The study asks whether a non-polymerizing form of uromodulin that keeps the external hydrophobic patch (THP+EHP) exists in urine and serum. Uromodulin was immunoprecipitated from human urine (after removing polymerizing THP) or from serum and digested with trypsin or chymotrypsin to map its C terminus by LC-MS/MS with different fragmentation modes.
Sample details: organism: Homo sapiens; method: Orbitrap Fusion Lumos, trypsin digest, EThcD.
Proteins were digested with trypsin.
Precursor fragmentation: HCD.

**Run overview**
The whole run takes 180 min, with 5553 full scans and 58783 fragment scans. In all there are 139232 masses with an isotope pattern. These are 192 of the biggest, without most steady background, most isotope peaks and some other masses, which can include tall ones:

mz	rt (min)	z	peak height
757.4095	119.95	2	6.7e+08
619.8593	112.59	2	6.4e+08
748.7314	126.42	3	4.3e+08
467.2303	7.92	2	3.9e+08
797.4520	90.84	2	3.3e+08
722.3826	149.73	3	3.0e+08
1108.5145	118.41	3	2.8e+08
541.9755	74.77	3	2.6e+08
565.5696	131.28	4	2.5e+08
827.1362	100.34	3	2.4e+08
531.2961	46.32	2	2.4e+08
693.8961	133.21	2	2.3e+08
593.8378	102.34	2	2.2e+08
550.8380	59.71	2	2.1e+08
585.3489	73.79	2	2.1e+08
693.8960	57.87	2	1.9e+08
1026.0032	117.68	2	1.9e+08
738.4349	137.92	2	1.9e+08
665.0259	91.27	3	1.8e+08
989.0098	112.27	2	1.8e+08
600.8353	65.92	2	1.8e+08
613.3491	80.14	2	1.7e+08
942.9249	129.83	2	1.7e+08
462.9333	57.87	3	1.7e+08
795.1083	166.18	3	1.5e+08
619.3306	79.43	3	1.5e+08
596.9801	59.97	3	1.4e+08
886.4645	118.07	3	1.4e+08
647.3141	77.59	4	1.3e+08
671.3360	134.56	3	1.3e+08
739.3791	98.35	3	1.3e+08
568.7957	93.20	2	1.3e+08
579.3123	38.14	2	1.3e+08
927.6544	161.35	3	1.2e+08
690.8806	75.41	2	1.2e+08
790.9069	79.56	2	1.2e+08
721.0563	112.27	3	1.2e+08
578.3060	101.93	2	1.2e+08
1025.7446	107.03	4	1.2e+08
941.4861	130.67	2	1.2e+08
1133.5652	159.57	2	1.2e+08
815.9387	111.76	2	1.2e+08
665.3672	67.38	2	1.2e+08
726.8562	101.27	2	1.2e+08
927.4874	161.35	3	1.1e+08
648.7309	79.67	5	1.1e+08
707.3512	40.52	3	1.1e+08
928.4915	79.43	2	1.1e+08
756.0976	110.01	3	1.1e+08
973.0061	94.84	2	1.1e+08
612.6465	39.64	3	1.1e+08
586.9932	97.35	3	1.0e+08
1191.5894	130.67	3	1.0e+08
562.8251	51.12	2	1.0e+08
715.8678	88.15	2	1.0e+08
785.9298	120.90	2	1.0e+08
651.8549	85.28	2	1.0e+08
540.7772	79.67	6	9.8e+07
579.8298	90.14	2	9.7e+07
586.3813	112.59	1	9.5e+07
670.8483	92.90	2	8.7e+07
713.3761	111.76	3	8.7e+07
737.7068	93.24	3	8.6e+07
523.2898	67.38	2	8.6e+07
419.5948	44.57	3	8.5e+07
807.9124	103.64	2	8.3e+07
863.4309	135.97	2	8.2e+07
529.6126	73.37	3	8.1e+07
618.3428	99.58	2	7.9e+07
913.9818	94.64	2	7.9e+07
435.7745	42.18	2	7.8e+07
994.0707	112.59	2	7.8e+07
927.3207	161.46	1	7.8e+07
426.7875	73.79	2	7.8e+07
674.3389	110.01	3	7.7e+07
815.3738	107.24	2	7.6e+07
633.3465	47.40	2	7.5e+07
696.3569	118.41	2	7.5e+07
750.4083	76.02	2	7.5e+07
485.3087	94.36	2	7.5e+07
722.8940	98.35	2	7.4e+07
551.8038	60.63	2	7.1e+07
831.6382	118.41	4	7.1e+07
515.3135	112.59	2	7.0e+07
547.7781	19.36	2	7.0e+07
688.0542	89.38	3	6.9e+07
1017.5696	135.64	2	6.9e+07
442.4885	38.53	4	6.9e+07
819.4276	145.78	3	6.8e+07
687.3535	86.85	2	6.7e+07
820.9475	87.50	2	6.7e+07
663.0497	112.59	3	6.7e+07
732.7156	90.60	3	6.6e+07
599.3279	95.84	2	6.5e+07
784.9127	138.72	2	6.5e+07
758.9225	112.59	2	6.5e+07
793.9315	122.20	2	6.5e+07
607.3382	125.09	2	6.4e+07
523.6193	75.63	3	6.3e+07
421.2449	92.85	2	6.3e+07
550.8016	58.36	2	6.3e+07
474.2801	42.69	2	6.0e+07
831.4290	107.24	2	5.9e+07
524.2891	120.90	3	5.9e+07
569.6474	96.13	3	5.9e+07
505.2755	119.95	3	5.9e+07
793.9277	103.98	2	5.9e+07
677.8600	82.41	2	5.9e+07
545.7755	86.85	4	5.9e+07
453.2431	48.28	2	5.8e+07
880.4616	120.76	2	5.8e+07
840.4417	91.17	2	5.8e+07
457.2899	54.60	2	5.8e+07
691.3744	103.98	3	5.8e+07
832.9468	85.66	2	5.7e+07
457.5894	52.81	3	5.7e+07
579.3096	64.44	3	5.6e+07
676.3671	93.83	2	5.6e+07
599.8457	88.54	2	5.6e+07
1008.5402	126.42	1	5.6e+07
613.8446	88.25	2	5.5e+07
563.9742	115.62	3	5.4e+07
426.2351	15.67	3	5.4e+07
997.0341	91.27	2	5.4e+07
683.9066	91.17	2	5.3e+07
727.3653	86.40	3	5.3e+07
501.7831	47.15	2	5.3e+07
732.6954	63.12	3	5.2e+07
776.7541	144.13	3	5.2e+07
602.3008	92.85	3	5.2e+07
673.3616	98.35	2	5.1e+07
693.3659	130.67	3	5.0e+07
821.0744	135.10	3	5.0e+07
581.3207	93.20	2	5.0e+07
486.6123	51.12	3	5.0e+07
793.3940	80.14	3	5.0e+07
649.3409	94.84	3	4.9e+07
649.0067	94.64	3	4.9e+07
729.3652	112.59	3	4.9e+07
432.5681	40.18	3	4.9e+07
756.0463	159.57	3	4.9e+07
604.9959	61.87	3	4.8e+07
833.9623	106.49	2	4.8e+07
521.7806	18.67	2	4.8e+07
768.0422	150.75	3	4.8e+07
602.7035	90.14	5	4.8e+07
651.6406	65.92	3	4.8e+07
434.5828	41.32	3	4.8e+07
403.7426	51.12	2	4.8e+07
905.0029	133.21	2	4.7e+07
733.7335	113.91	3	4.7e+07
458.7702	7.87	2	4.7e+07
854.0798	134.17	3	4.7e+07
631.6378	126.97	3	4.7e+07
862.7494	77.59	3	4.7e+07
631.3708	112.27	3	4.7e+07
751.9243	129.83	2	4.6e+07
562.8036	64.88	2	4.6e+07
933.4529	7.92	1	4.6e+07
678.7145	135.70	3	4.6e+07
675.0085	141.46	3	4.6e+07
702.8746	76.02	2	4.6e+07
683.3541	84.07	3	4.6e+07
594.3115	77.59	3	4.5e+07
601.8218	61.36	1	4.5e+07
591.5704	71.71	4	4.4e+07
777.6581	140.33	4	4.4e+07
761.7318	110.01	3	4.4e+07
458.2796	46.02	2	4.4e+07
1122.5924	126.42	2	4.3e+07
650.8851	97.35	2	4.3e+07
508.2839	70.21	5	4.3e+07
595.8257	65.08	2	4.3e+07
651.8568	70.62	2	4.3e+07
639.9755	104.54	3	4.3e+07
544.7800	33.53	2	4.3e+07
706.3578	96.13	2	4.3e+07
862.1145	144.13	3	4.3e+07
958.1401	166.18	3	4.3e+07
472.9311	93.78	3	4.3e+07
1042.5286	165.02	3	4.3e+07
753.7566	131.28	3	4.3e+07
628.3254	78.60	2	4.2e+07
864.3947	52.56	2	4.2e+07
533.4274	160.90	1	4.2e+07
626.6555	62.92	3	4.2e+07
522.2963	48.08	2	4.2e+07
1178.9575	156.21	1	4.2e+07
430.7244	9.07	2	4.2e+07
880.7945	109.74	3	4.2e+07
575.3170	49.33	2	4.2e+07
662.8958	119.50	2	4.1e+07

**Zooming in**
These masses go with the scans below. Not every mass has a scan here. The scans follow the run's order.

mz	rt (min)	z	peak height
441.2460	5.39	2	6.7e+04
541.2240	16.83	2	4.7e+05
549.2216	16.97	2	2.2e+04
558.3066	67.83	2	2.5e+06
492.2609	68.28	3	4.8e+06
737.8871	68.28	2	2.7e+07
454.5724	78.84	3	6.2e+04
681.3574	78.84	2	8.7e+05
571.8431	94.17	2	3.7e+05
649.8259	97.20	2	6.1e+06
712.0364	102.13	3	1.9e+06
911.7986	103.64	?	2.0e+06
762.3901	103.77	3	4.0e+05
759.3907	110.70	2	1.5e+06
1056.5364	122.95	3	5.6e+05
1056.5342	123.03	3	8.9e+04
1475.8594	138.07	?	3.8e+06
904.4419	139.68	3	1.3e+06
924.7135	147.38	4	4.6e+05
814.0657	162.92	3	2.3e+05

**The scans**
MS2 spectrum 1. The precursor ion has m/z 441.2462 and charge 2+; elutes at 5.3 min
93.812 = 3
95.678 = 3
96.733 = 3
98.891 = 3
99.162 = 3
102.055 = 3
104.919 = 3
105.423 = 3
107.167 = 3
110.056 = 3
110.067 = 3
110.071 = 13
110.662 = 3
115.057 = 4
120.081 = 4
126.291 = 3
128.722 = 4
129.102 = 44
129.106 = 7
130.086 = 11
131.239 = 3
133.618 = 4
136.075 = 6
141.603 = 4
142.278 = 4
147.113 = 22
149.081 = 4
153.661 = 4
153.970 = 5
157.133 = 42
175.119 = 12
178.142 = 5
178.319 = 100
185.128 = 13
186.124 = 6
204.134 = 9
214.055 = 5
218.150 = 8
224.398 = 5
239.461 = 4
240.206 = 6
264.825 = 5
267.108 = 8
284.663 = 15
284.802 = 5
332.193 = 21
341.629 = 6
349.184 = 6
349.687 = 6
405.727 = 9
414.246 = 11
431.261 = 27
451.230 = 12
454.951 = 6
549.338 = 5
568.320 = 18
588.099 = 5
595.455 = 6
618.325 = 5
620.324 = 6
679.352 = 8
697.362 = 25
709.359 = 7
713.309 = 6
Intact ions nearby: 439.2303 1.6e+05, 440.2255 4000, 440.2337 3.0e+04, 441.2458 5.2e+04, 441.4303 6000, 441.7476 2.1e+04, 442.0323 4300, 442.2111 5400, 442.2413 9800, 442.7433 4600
Ranked matches:
  ALEHVGAGK	0.99
Fragment matches: 147.113 (y1) | 204.134 (y2) | 332.193 (y4) | 431.261 (y5) | 568.320 (y6) | 284.663 (y6++) | 697.362 (y7) | 349.184 (y7++) | 405.727 (y8++) | 185.128 (b2) | 451.230 (b4) | 129.102 (y1-H2O) | 130.086 (y1-NH3) | 186.124 (y2-H2O) | 679.352 (y7-H2O) | 157.133 (a2) | 267.108 (int. EH) | 102.055 (E immonium) | 110.071 (H immonium)

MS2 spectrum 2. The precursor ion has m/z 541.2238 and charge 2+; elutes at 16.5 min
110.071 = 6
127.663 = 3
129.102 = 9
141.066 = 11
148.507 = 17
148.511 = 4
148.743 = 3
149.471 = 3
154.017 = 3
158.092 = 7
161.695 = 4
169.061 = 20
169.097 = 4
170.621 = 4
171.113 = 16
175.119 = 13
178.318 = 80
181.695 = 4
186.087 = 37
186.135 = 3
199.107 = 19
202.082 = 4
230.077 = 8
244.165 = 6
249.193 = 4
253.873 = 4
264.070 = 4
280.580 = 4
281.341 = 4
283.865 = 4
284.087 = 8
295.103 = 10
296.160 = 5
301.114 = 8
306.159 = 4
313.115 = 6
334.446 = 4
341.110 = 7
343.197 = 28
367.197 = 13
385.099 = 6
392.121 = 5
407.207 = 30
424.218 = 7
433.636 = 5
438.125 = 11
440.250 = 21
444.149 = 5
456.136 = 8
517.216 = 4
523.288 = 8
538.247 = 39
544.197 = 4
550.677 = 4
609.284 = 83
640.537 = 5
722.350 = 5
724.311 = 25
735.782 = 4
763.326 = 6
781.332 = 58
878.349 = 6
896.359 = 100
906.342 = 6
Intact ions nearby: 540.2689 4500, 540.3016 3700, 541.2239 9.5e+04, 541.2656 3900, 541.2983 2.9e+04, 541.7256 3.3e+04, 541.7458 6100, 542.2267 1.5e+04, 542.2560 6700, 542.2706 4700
Ranked matches:
  ANDGDAMTMR	0.99
Fragment matches: 175.119 (y1) | 306.159 (y2) | 407.207 (y3) | 538.247 (y4) | 609.284 (y5) | 724.311 (y6) | 781.332 (y7) | 896.359 (y8) | 186.087 (b2) | 301.114 (b3) | 544.197 (b6) | 763.326 (y7-H2O) | 878.349 (y8-H2O) | 169.061 (b2-NH3) | 284.087 (b3-NH3) | 341.110 (b4-NH3) | 456.136 (b5-NH3) | 158.092 (a2) | 202.082 (int. ND-CO) | 230.077 (int. ND)

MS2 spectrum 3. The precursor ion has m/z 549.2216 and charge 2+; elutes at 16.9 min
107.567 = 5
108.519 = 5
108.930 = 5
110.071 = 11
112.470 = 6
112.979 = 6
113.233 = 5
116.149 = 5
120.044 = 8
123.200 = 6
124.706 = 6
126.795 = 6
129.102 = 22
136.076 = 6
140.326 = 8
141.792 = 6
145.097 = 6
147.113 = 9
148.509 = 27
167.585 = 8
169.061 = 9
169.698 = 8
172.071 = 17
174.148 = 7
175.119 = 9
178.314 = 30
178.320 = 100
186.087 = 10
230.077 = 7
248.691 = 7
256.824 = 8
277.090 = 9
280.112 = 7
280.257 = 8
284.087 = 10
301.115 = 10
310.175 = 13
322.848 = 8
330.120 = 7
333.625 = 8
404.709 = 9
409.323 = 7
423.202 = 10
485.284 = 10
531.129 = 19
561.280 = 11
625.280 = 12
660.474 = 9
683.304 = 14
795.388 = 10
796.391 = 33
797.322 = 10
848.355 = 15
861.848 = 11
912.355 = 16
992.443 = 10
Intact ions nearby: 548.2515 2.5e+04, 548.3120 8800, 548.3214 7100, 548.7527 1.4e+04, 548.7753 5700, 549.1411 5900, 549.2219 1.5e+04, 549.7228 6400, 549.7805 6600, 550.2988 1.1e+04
Against scan 2, this peptide measures about 16.00 Da heavier. Recurring here: that scan's b2, b3 and y1. Moved by the same mass: that scan's y3 to 423.202, y5 to 625.280, y7 to 797.322, y8 to 912.355.
Ranked matches:
  ANDGDAMTM(ox)R	0.80
  ANDGDAM(ox)TMR	0.10
Positional isomers that this scan does not fully resolve.
Fragment matches (first sequence): 175.119 (y1) | 423.202 (y3) | 625.280 (y5) | 797.322 (y7) | 912.355 (y8) | 186.087 (b2) | 301.115 (b3) | 561.280 (y5-CH4SO) | 848.355 (y8-CH4SO) | 169.061 (b2-NH3) | 284.087 (b3-NH3)

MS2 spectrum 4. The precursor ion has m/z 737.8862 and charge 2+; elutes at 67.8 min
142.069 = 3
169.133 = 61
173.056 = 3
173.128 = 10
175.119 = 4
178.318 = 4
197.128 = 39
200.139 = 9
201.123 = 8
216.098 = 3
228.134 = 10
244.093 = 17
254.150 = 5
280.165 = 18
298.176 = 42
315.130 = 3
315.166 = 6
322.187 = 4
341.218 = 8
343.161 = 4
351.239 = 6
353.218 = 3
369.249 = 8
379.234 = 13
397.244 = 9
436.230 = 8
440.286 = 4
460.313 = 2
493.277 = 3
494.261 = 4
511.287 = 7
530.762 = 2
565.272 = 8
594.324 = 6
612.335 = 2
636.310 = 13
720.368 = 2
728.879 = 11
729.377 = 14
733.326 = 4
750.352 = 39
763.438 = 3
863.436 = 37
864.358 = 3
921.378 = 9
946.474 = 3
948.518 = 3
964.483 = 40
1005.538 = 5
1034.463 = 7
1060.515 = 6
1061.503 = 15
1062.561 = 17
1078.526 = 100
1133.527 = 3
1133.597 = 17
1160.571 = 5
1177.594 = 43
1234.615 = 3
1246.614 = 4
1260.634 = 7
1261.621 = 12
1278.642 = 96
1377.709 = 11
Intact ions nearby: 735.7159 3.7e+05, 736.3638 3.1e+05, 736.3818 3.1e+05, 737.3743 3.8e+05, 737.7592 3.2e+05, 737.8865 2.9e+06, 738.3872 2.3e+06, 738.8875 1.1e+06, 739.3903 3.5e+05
Ranked matches:
  PVTVNTLNAENFR	0.99
Fragment matches: 175.119 (y1) | 322.187 (y2) | 436.230 (y3) | 565.272 (y4) | 636.310 (y5) | 750.352 (y6) | 863.436 (y7) | 964.483 (y8) | 1078.526 (y9) | 1177.594 (y10) | 1278.642 (y11) | 1377.709 (y12) | 197.128 (b2) | 298.176 (b3) | 397.244 (b4) | 511.287 (b5) | 612.335 (b6) | 733.326 (y6-NH3) | 946.474 (y8-H2O) | 1060.515 (y9-H2O) | 1061.503 (y9-NH3) | 530.762 (y9-H2O++) | 1160.571 (y10-NH3) | 1260.634 (y11-H2O) | 1261.621 (y11-NH3) | 280.165 (b3-H2O) | 379.234 (b4-H2O) | 493.277 (b5-H2O) | 494.261 (b5-NH3) | 594.324 (b6-H2O) | 169.133 (a2) | 369.249 (a4) | 728.879 (precursor-H2O++) | 729.377 (precursor-NH3++) | 173.128 (int. VT-CO) | 200.139 (int. LN-CO) | 201.123 (int. VT) | 216.098 (int. NT) | 228.134 (int. LN) | 244.093 (int. EN) | 315.130 (int. NAE) | 315.166 (int. TVN)

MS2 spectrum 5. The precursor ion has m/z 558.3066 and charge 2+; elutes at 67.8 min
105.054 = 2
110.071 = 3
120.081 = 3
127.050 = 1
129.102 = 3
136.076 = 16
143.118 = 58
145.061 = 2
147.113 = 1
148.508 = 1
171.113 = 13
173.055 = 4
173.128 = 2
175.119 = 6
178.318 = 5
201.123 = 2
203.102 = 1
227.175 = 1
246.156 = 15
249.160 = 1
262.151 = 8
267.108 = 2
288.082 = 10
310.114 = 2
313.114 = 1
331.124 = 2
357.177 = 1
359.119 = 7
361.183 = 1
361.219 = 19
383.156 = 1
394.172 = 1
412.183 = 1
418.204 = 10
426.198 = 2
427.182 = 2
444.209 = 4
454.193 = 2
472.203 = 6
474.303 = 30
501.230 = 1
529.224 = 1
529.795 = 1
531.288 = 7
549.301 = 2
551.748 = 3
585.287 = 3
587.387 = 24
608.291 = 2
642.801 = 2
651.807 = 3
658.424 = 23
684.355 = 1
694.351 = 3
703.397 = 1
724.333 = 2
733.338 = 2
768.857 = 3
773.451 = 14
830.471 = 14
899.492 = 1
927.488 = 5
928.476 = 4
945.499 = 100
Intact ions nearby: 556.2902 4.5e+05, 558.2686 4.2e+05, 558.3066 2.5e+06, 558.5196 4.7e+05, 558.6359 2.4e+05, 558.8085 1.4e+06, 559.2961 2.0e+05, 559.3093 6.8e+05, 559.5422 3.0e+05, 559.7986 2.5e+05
Ranked matches:
  LGQDDLLVSR	0.85
Fragment matches: 175.119 (y1) | 262.151 (y2) | 361.219 (y3) | 474.303 (y4) | 587.387 (y5) | 945.499 (y8) | 171.113 (b2) | 529.224 (b5) | 927.488 (y8-H2O) | 928.476 (y8-NH3) | 143.118 (a2) | 501.230 (a5) | 549.301 (precursor-H2O++) | 227.175 (int. LL) | 359.119 (int. QDD) | 472.203 (int. QDDL)

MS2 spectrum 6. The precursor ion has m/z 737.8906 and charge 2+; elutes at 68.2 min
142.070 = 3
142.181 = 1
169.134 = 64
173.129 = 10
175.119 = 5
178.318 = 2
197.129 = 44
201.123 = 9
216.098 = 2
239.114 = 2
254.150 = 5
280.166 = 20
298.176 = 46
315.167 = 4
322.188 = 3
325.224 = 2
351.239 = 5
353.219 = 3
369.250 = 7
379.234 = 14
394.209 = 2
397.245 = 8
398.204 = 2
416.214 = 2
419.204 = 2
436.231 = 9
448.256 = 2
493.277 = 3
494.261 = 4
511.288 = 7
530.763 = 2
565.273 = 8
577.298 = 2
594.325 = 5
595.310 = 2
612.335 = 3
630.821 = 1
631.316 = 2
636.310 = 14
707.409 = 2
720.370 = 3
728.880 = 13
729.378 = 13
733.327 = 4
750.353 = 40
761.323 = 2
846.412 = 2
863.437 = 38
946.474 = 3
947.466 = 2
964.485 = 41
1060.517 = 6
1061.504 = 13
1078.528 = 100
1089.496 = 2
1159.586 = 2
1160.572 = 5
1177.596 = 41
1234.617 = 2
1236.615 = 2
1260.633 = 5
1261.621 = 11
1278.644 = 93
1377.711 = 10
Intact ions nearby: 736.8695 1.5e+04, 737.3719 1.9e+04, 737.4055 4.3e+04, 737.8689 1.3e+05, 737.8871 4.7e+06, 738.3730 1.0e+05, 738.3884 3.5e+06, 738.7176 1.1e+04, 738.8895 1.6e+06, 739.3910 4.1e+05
The same precursor as scan 4 and at about the same time. The peaks in common include scan 4's y5, y6, y7, y8, y9, y10, y11 and y12.
Ranked matches:
  PVTVNTLNAENFR	0.90
Fragment matches: 175.119 (y1) | 322.188 (y2) | 436.231 (y3) | 565.273 (y4) | 636.310 (y5) | 750.353 (y6) | 863.437 (y7) | 964.485 (y8) | 1078.528 (y9) | 1177.596 (y10) | 1278.644 (y11) | 1377.711 (y12) | 197.129 (b2) | 298.176 (b3) | 397.245 (b4) | 511.288 (b5) | 612.335 (b6) | 419.204 (y3-NH3) | 733.327 (y6-NH3) | 846.412 (y7-NH3) | 946.474 (y8-H2O) | 947.466 (y8-NH3) | 1060.517 (y9-H2O) | 1061.504 (y9-NH3) | 530.763 (y9-H2O++) | 1159.586 (y10-H2O) | 1160.572 (y10-NH3) | 1260.633 (y11-H2O) | 1261.621 (y11-NH3) | 630.821 (y11-H2O++) | 631.316 (y11-NH3++) | 280.166 (b3-H2O) | 379.234 (b4-H2O) | 493.277 (b5-H2O) | 494.261 (b5-NH3) | 594.325 (b6-H2O) | 595.310 (b6-NH3) | 707.409 (b7-H2O) | 169.134 (a2) | 369.250 (a4) | 728.880 (precursor-H2O++) | 729.378 (precursor-NH3++) | 173.129 (int. VT-CO) | 201.123 (int. VT) | 216.098 (int. NT) | 315.167 (int. TVN) | 416.214 (int. TVNT)

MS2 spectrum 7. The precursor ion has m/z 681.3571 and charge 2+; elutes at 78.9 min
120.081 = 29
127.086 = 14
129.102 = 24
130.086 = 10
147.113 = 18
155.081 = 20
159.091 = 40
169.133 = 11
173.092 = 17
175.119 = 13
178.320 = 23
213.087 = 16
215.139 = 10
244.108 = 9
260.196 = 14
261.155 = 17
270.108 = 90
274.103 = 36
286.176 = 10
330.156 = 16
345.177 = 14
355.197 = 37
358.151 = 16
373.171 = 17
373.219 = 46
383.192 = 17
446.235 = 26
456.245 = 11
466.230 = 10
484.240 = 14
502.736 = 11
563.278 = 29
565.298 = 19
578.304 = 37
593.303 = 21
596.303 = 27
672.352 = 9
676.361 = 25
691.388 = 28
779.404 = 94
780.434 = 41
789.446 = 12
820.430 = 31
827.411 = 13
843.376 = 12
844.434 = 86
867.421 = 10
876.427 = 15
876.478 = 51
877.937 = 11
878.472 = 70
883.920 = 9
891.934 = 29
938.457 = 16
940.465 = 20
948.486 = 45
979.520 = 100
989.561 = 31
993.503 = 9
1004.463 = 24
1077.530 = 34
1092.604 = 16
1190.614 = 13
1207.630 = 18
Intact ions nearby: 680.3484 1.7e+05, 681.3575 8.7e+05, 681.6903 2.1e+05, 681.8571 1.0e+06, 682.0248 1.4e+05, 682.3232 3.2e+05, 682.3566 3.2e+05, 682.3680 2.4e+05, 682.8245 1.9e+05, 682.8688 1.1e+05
Ranked matches:
  GPDLTVVSFGGANK	0.99
Fragment matches: 147.113 (y1) | 261.155 (y2) | 446.235 (y5) | 593.303 (y6) | 779.404 (y8) | 878.472 (y9) | 979.520 (y10) | 1092.604 (y11) | 1207.630 (y12) | 155.081 (b2) | 270.108 (b3) | 383.192 (b4) | 484.240 (b5) | 129.102 (y1-H2O) | 130.086 (y1-NH3) | 1190.614 (y12-NH3) | 466.230 (b5-H2O) | 565.298 (b6-H2O) | 127.086 (a2) | 355.197 (a4) | 456.245 (a5) | 672.352 (precursor-H2O++) | 286.176 (int. VVS) | 120.081 (F immonium)

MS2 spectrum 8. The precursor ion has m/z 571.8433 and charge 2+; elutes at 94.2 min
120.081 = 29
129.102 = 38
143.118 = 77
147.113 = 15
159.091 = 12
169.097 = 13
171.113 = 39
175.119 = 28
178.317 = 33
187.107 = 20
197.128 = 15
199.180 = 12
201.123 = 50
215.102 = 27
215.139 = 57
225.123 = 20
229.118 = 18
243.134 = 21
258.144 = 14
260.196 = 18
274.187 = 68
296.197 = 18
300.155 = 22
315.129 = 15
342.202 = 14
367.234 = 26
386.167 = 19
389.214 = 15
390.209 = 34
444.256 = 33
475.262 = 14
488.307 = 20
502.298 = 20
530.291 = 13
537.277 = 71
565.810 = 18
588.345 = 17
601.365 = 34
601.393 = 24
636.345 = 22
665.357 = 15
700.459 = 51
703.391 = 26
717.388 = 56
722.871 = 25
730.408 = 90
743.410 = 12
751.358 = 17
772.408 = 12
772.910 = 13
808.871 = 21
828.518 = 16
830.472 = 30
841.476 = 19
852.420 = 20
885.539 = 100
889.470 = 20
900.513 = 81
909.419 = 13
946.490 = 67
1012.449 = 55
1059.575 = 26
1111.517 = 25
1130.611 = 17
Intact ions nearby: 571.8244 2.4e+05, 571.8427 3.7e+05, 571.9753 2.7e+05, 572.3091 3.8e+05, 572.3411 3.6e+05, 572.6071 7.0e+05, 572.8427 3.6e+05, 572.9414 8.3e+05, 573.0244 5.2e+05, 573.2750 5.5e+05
Ranked matches:
  SGLGQVIEVLK	0.90
Fragment matches: 147.113 (y1) | 260.196 (y2) | 488.307 (y4) | 601.393 (y5) | 700.459 (y6) | 828.518 (y7) | 885.539 (y8) | 258.144 (b3) | 129.102 (y1-H2O)
Likely interfering peptide: LSLIELAQTR/2 at m/z 572.34, with 175.119 (y1) | 201.123 (b2) | 475.262 (y4) | 588.345 (y5) | 717.388 (y6) | 830.472 (y7)

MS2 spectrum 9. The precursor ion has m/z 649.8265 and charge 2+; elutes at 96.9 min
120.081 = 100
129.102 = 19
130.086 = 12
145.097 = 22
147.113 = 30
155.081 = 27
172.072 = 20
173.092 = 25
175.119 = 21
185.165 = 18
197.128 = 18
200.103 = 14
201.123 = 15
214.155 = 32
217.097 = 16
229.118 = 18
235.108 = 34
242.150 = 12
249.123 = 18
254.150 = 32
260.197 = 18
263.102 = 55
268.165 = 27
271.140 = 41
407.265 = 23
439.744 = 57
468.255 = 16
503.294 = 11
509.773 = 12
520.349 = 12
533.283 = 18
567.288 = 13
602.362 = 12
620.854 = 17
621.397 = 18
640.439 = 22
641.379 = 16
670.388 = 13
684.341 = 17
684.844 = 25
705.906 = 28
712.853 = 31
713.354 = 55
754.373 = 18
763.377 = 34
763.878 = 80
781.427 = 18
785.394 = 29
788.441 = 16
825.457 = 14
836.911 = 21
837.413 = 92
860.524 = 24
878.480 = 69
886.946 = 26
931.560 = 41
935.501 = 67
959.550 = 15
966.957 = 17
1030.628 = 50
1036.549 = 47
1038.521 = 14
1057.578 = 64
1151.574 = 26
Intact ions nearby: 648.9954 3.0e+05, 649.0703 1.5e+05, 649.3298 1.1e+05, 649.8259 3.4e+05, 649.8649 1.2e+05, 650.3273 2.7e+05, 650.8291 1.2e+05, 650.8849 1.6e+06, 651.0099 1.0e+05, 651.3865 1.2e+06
Ranked matches:
  FDTGPC(cam)TLFLK	0.99
Fragment matches: 147.113 (y1) | 260.197 (y2) | 407.265 (y3) | 520.349 (y4) | 621.397 (y5) | 781.427 (y6) | 878.480 (y7) | 439.744 (y7++) | 935.501 (y8) | 468.255 (y8++) | 1036.549 (y9) | 1151.574 (y10) | 263.102 (b2) | 129.102 (y1-H2O) | 130.086 (y1-NH3) | 509.773 (y9-H2O++) | 567.288 (y10-H2O++) | 235.108 (a2) | 120.081 (F immonium)

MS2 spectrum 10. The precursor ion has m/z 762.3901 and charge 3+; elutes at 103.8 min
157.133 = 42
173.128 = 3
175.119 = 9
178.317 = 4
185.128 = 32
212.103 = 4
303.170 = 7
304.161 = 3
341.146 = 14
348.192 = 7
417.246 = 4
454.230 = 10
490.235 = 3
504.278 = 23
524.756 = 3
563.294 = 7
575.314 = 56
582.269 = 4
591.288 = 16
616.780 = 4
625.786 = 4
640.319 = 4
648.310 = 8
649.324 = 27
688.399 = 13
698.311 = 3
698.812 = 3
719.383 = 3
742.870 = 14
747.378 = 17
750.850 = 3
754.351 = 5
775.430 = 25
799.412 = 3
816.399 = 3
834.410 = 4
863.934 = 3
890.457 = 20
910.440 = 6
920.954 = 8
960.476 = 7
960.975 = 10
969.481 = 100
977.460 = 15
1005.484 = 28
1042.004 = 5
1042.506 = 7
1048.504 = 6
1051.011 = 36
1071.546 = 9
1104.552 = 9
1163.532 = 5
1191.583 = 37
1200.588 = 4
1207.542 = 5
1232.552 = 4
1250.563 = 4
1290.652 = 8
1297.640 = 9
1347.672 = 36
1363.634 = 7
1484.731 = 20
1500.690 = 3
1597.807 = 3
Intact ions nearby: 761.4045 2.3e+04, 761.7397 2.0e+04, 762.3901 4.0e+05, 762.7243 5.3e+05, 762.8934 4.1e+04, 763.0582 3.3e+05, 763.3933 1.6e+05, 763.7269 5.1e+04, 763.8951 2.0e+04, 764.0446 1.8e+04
Ranked matches:
  ALYPNELHGVSVDDSIASIER	0.90
Fragment matches: 175.119 (y1) | 304.161 (y2) | 417.246 (y3) | 504.278 (y4) | 575.314 (y5) | 688.399 (y6) | 775.430 (y7) | 890.457 (y8) | 1005.484 (y9) | 1104.552 (y10) | 1191.583 (y11) | 1290.652 (y12) | 1347.672 (y13) | 1484.731 (y14) | 742.870 (y14++) | 1597.807 (y15) | 799.412 (y15++) | 863.934 (y16++) | 920.954 (y17++) | 969.481 (y18++) | 1051.011 (y19++) | 185.128 (b2) | 348.192 (b3) | 960.476 (y18-H2O++) | 960.975 (y18-NH3++) | 1042.004 (y19-H2O++) | 1042.506 (y19-NH3++) | 157.133 (a2) | 212.103 (int. PN) | 341.146 (int. PNE) | 454.230 (int. PNEL) | 591.288 (int. PNELH) | 648.310 (int. PNELHG)

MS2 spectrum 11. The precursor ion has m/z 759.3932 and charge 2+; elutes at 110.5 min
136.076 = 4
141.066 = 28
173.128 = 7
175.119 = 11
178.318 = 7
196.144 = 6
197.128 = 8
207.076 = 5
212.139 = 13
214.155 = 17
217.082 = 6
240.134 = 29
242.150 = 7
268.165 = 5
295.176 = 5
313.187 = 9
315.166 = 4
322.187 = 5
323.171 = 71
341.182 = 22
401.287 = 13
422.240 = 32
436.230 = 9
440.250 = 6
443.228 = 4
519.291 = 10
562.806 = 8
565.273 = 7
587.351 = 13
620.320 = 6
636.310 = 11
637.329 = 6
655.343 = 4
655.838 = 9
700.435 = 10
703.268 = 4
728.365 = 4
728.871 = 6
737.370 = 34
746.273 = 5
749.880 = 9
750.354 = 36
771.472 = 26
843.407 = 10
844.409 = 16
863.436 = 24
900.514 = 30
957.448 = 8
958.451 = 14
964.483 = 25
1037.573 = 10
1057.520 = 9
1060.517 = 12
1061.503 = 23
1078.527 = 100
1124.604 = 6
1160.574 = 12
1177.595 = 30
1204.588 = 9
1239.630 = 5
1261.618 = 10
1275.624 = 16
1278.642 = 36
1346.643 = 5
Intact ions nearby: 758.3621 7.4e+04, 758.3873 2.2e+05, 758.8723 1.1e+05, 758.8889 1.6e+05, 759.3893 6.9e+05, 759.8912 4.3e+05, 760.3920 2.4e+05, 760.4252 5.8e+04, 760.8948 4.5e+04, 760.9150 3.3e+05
Relative to scan 6, this peptide measures about 43.01 Da heavier. The peaks in common include scan 6's y4, y5, y6, y7, y8, y9, y10 and y11. Moved by the same mass: scan 6's b2 to 240.134, b3 to 341.182, b4 to 440.250, b6 to 655.343.
Ranked matches:
  (carb)-PVTVNTLNAENFR	0.80
Fragment matches: 175.119 (y1) | 322.187 (y2) | 436.230 (y3) | 565.273 (y4) | 636.310 (y5) | 750.354 (y6) | 863.436 (y7) | 964.483 (y8) | 1078.527 (y9) | 1177.595 (y10) | 1278.642 (y11) | 141.066 (b1) | 240.134 (b2) | 341.182 (b3) | 440.250 (b4) | 655.343 (b6) | 1060.517 (y9-H2O) | 1061.503 (y9-NH3) | 1160.574 (y10-NH3) | 1261.618 (y11-NH3) | 323.171 (b3-H2O) | 422.240 (b4-H2O) | 637.329 (b6-H2O) | 212.139 (a2) | 313.187 (a3) | 315.166 (int. TVN) | 443.228 (int. NTLN)

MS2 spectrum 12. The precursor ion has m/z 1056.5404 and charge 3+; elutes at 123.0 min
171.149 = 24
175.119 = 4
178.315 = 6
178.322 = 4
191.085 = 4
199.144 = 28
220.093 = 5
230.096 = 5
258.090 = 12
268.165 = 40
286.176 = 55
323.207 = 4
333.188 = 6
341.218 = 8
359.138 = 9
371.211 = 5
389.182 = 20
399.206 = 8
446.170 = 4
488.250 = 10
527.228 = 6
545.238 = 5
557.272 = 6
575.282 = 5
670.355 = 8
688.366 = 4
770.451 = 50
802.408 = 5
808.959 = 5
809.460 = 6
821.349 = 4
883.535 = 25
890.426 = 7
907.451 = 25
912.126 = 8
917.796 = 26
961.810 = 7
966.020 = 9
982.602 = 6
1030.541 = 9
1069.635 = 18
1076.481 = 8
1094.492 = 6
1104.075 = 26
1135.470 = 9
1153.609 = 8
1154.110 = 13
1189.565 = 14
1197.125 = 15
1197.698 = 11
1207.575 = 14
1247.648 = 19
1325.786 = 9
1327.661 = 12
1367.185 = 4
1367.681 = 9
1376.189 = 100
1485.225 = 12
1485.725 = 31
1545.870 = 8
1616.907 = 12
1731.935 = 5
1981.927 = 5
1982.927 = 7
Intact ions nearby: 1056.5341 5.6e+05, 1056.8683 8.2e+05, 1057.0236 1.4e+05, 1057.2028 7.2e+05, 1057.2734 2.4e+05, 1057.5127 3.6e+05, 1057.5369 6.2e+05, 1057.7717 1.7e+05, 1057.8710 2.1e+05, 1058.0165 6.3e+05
Ranked matches:
  VVSMPC(cam)TSVFEAQDAGYKQSVLPLQVSAR	0.90
Fragment matches: 175.119 (y1) | 333.188 (y3) | 770.451 (y7) | 883.535 (y8) | 982.602 (y9) | 1069.635 (y10) | 1197.698 (y11) | 1325.786 (y12) | 1545.870 (y14) | 1616.907 (y15) | 808.959 (y15++) | 1731.935 (y16) | 966.020 (y18++) | 1030.541 (y19++) | 1104.075 (y20++) | 1153.609 (y21++) | 1197.125 (y22++) | 1247.648 (y23++) | 1327.661 (y24++) | 1376.189 (y25++) | 1485.225 (y27++) | 199.144 (b2) | 286.176 (b3) | 1367.185 (y25-H2O++) | 1367.681 (y25-NH3++) | 268.165 (b3-H2O) | 399.206 (b4-H2O) | 171.149 (a2) | 230.096 (int. PC(cam)-CO) | 258.090 (int. PC(cam)) | 341.218 (int. LQV) | 359.138 (int. PC(cam)T) | 446.170 (int. PC(cam)TS) | 545.238 (int. PC(cam)TSV) | 809.460 (y15++ iso1) | 1154.110 (y21++ iso1) | 1485.725 (y27++ iso1)

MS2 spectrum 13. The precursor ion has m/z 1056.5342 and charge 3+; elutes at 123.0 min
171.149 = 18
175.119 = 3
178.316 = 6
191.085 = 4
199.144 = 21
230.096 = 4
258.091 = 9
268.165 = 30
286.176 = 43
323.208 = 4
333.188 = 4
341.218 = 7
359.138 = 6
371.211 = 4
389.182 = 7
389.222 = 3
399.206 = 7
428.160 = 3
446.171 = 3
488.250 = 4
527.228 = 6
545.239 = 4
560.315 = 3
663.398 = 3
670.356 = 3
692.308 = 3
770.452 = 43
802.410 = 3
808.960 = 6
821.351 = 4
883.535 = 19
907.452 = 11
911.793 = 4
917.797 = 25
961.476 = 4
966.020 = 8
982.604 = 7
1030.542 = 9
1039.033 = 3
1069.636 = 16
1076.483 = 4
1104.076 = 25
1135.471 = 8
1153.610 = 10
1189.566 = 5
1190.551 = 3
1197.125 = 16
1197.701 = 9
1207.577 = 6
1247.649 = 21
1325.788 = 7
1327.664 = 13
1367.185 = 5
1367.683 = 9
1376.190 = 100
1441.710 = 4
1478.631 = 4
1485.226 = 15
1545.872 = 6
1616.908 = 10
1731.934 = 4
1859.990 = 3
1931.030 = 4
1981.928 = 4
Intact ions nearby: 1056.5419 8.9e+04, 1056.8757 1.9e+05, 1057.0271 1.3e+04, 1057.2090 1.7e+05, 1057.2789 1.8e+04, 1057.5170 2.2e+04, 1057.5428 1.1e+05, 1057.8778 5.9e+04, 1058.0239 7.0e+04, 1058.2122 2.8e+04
Same precursor as scan 12 and at about the same time. The peaks in common include that scan's y19++, y20++, y21++, y22++, y23++, y24++, y25++ and y27++.
Ranked matches:
  VVSMPC(cam)TSVFEAQDAGYKQSVLPLQVSAR	0.99
Fragment matches: 175.119 (y1) | 333.188 (y3) | 560.315 (y5) | 770.452 (y7) | 883.535 (y8) | 982.604 (y9) | 1069.636 (y10) | 1197.701 (y11) | 1325.788 (y12) | 663.398 (y12++) | 1545.872 (y14) | 1616.908 (y15) | 808.960 (y15++) | 1731.934 (y16) | 1859.990 (y17) | 1931.030 (y18) | 966.020 (y18++) | 1030.542 (y19++) | 1104.076 (y20++) | 1153.610 (y21++) | 1197.125 (y22++) | 1247.649 (y23++) | 1327.664 (y24++) | 1376.190 (y25++) | 1441.710 (y26++) | 961.476 (y26+++) | 1485.226 (y27++) | 199.144 (b2) | 286.176 (b3) | 1367.185 (y25-H2O++) | 1367.683 (y25-NH3++) | 268.165 (b3-H2O) | 399.206 (b4-H2O) | 171.149 (a2) | 230.096 (int. PC(cam)-CO) | 258.091 (int. PC(cam)) | 341.218 (int. LQV) | 359.138 (int. PC(cam)T) | 446.171 (int. PC(cam)TS) | 545.239 (int. PC(cam)TSV) | 692.308 (int. PC(cam)TSVF)

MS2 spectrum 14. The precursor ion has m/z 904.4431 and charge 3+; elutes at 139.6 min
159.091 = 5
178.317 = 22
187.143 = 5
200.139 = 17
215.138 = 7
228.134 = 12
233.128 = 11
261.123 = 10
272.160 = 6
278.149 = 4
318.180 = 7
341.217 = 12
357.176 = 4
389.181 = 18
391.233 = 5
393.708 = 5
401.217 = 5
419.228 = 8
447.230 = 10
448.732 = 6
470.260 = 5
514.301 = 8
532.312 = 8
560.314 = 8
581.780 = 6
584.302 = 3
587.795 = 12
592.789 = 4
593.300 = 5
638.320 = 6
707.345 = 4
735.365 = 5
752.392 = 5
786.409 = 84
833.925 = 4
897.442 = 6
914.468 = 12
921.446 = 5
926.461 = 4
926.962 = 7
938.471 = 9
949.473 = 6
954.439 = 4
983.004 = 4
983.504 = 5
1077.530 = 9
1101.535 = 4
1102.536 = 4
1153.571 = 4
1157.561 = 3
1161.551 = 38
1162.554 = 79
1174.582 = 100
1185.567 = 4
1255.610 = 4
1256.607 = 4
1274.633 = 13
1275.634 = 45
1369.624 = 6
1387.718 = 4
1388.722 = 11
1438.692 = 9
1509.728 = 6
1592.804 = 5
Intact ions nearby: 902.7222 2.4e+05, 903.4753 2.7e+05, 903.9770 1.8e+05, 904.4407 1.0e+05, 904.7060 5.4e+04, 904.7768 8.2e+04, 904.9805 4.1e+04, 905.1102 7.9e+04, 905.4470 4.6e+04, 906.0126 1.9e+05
Ranked matches:
  NLLENPAWYTAYTPYQPEISQGR	0.99
Fragment matches: 447.230 (y4) | 560.314 (y5) | 786.409 (y7) | 393.708 (y7++) | 914.468 (y8) | 1077.530 (y9) | 1174.582 (y10) | 587.795 (y10++) | 1275.634 (y11) | 638.320 (y11++) | 1438.692 (y12) | 1509.728 (y13) | 228.134 (b2) | 341.217 (b3) | 470.260 (b4) | 584.302 (b5) | 752.392 (b7) | 938.471 (b8) | 1101.535 (b9) | 897.442 (y8-NH3) | 448.732 (y8-H2O++) | 1157.561 (y10-NH3) | 735.365 (b7-NH3) | 921.446 (b8-NH3) | 1255.610 (b11-H2O) | 200.139 (a2) | 233.128 (int. PY-CO) | 261.123 (int. PY) | 357.176 (int. LEN) | 389.181 (int. PYQ) | 159.091 (W immonium) | 1102.536 (b9 iso1) | 1256.607 (b11-H2O iso1)

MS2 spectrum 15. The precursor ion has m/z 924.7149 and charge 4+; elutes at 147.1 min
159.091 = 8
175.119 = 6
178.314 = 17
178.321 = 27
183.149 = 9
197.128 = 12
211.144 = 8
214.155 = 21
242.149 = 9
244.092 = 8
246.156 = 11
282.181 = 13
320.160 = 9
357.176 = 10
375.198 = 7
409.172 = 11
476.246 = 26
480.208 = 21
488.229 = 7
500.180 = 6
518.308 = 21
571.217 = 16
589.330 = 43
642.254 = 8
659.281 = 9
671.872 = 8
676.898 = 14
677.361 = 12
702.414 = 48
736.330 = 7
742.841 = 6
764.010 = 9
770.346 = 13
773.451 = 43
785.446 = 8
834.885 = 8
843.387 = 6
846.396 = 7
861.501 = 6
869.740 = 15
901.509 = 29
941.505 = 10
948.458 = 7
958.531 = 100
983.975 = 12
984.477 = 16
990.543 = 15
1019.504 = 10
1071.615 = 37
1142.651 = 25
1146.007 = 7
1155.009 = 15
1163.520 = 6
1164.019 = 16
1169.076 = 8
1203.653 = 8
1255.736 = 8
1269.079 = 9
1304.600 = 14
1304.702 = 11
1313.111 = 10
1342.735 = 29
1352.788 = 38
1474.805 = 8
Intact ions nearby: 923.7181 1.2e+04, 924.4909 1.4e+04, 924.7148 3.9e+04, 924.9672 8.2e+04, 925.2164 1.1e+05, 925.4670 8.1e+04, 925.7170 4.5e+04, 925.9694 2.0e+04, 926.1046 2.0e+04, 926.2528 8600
Ranked matches:
  QLDC(cam)AAPLWGTYHYAGHEATTPLALGQAILTEAR	0.65
  QLDC(cam)AAPLWGTYHYAGHEATTPLALGQAIITEAR	0.25
The sequence fits with Ile and with Leu.
Fragment matches (first sequence): 175.119 (y1) | 246.156 (y2) | 375.198 (y3) | 476.246 (y4) | 589.330 (y5) | 702.414 (y6) | 773.451 (y7) | 901.509 (y8) | 958.531 (y9) | 1071.615 (y10) | 1142.651 (y11) | 1255.736 (y12) | 1352.788 (y13) | 676.898 (y13++) | 242.149 (b2) | 357.176 (b3) | 659.281 (b6) | 1313.111 (b24++) | 941.505 (y9-NH3) | 500.180 (b4-NH3) | 571.217 (b5-NH3) | 642.254 (b6-NH3) | 1163.520 (b21-H2O++) | 1164.019 (b21-NH3++) | 1269.079 (b23-NH3++) | 1304.600 (b24-NH3++) | 214.155 (a2) | 183.149 (int. PL-CO) | 211.144 (int. PL) | 282.181 (int. APL) | 159.091 (W immonium)

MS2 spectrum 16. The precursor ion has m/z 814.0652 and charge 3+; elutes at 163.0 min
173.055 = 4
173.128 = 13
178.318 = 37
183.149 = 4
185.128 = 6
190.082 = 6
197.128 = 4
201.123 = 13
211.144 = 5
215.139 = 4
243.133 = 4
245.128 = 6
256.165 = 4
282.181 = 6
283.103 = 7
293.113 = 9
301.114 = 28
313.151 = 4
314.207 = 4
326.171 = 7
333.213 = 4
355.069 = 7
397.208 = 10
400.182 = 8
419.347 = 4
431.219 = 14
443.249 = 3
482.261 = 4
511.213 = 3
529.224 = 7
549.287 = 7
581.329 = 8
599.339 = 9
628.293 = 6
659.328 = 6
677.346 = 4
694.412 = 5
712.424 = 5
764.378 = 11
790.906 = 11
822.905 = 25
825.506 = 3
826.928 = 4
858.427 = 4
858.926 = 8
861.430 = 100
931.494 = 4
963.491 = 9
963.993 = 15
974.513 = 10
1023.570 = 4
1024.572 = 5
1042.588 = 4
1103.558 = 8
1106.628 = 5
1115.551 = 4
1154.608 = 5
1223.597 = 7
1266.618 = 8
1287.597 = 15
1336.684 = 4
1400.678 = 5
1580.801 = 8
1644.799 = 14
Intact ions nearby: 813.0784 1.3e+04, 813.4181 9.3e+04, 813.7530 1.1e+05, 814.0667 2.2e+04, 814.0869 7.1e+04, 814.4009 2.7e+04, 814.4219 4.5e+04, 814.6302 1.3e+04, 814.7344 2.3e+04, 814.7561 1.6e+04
Ranked matches:
  DGQVDPLAPFIGDDDLLSHLM(ox)R	0.99
Fragment matches: 659.328 (y5) | 443.249 (y7++) | 1115.551 (y9) | 1287.597 (y11) | 1400.678 (y12) | 1644.799 (y14) | 822.905 (y14++) | 858.427 (y15++) | 963.491 (y17++) | 173.055 (b2) | 301.114 (b3) | 400.182 (b4) | 1223.597 (y11-CH4SO) | 1336.684 (y12-CH4SO) | 1580.801 (y14-CH4SO) | 790.906 (y14-CH4SO++) | 931.494 (y17-CH4SO++) | 283.103 (b3-H2O) | 282.181 (int. PLA) | 314.207 (int. LLS) | 326.171 (int. DPL) | 397.208 (int. DPLA) | 858.926 (y15++ iso1) | 963.993 (y17++ iso1)

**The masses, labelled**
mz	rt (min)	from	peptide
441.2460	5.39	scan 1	ALEHVGAGK
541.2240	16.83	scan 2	ANDGDAMTMR
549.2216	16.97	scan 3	ANDGDAMTM(ox)R (site uncertain)
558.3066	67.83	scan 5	LGQDDLLVSR
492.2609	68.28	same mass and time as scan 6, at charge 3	PVTVNTLNAENFR
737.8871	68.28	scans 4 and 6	PVTVNTLNAENFR
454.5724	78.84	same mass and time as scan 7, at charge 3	GPDLTVVSFGGANK
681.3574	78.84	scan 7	GPDLTVVSFGGANK
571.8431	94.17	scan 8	SGLGQVIEVLK
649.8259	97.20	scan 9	FDTGPC(cam)TLFLK
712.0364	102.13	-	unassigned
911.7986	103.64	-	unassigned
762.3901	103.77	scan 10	ALYPNELHGVSVDDSIASIER
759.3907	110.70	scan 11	(carb)-PVTVNTLNAENFR (uncertain)
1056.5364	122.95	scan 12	VVSMPC(cam)TSVFEAQDAGYKQSVLPLQVSAR
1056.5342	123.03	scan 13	VVSMPC(cam)TSVFEAQDAGYKQSVLPLQVSAR
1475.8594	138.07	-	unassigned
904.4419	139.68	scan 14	NLLENPAWYTAYTPYQPEISQGR
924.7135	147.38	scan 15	QLDC(cam)AAPLWGTYHYAGHEATTPLALGQAILTEAR (I or L uncertain)
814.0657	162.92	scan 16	DGQVDPLAPFIGDDDLLSHLM(ox)R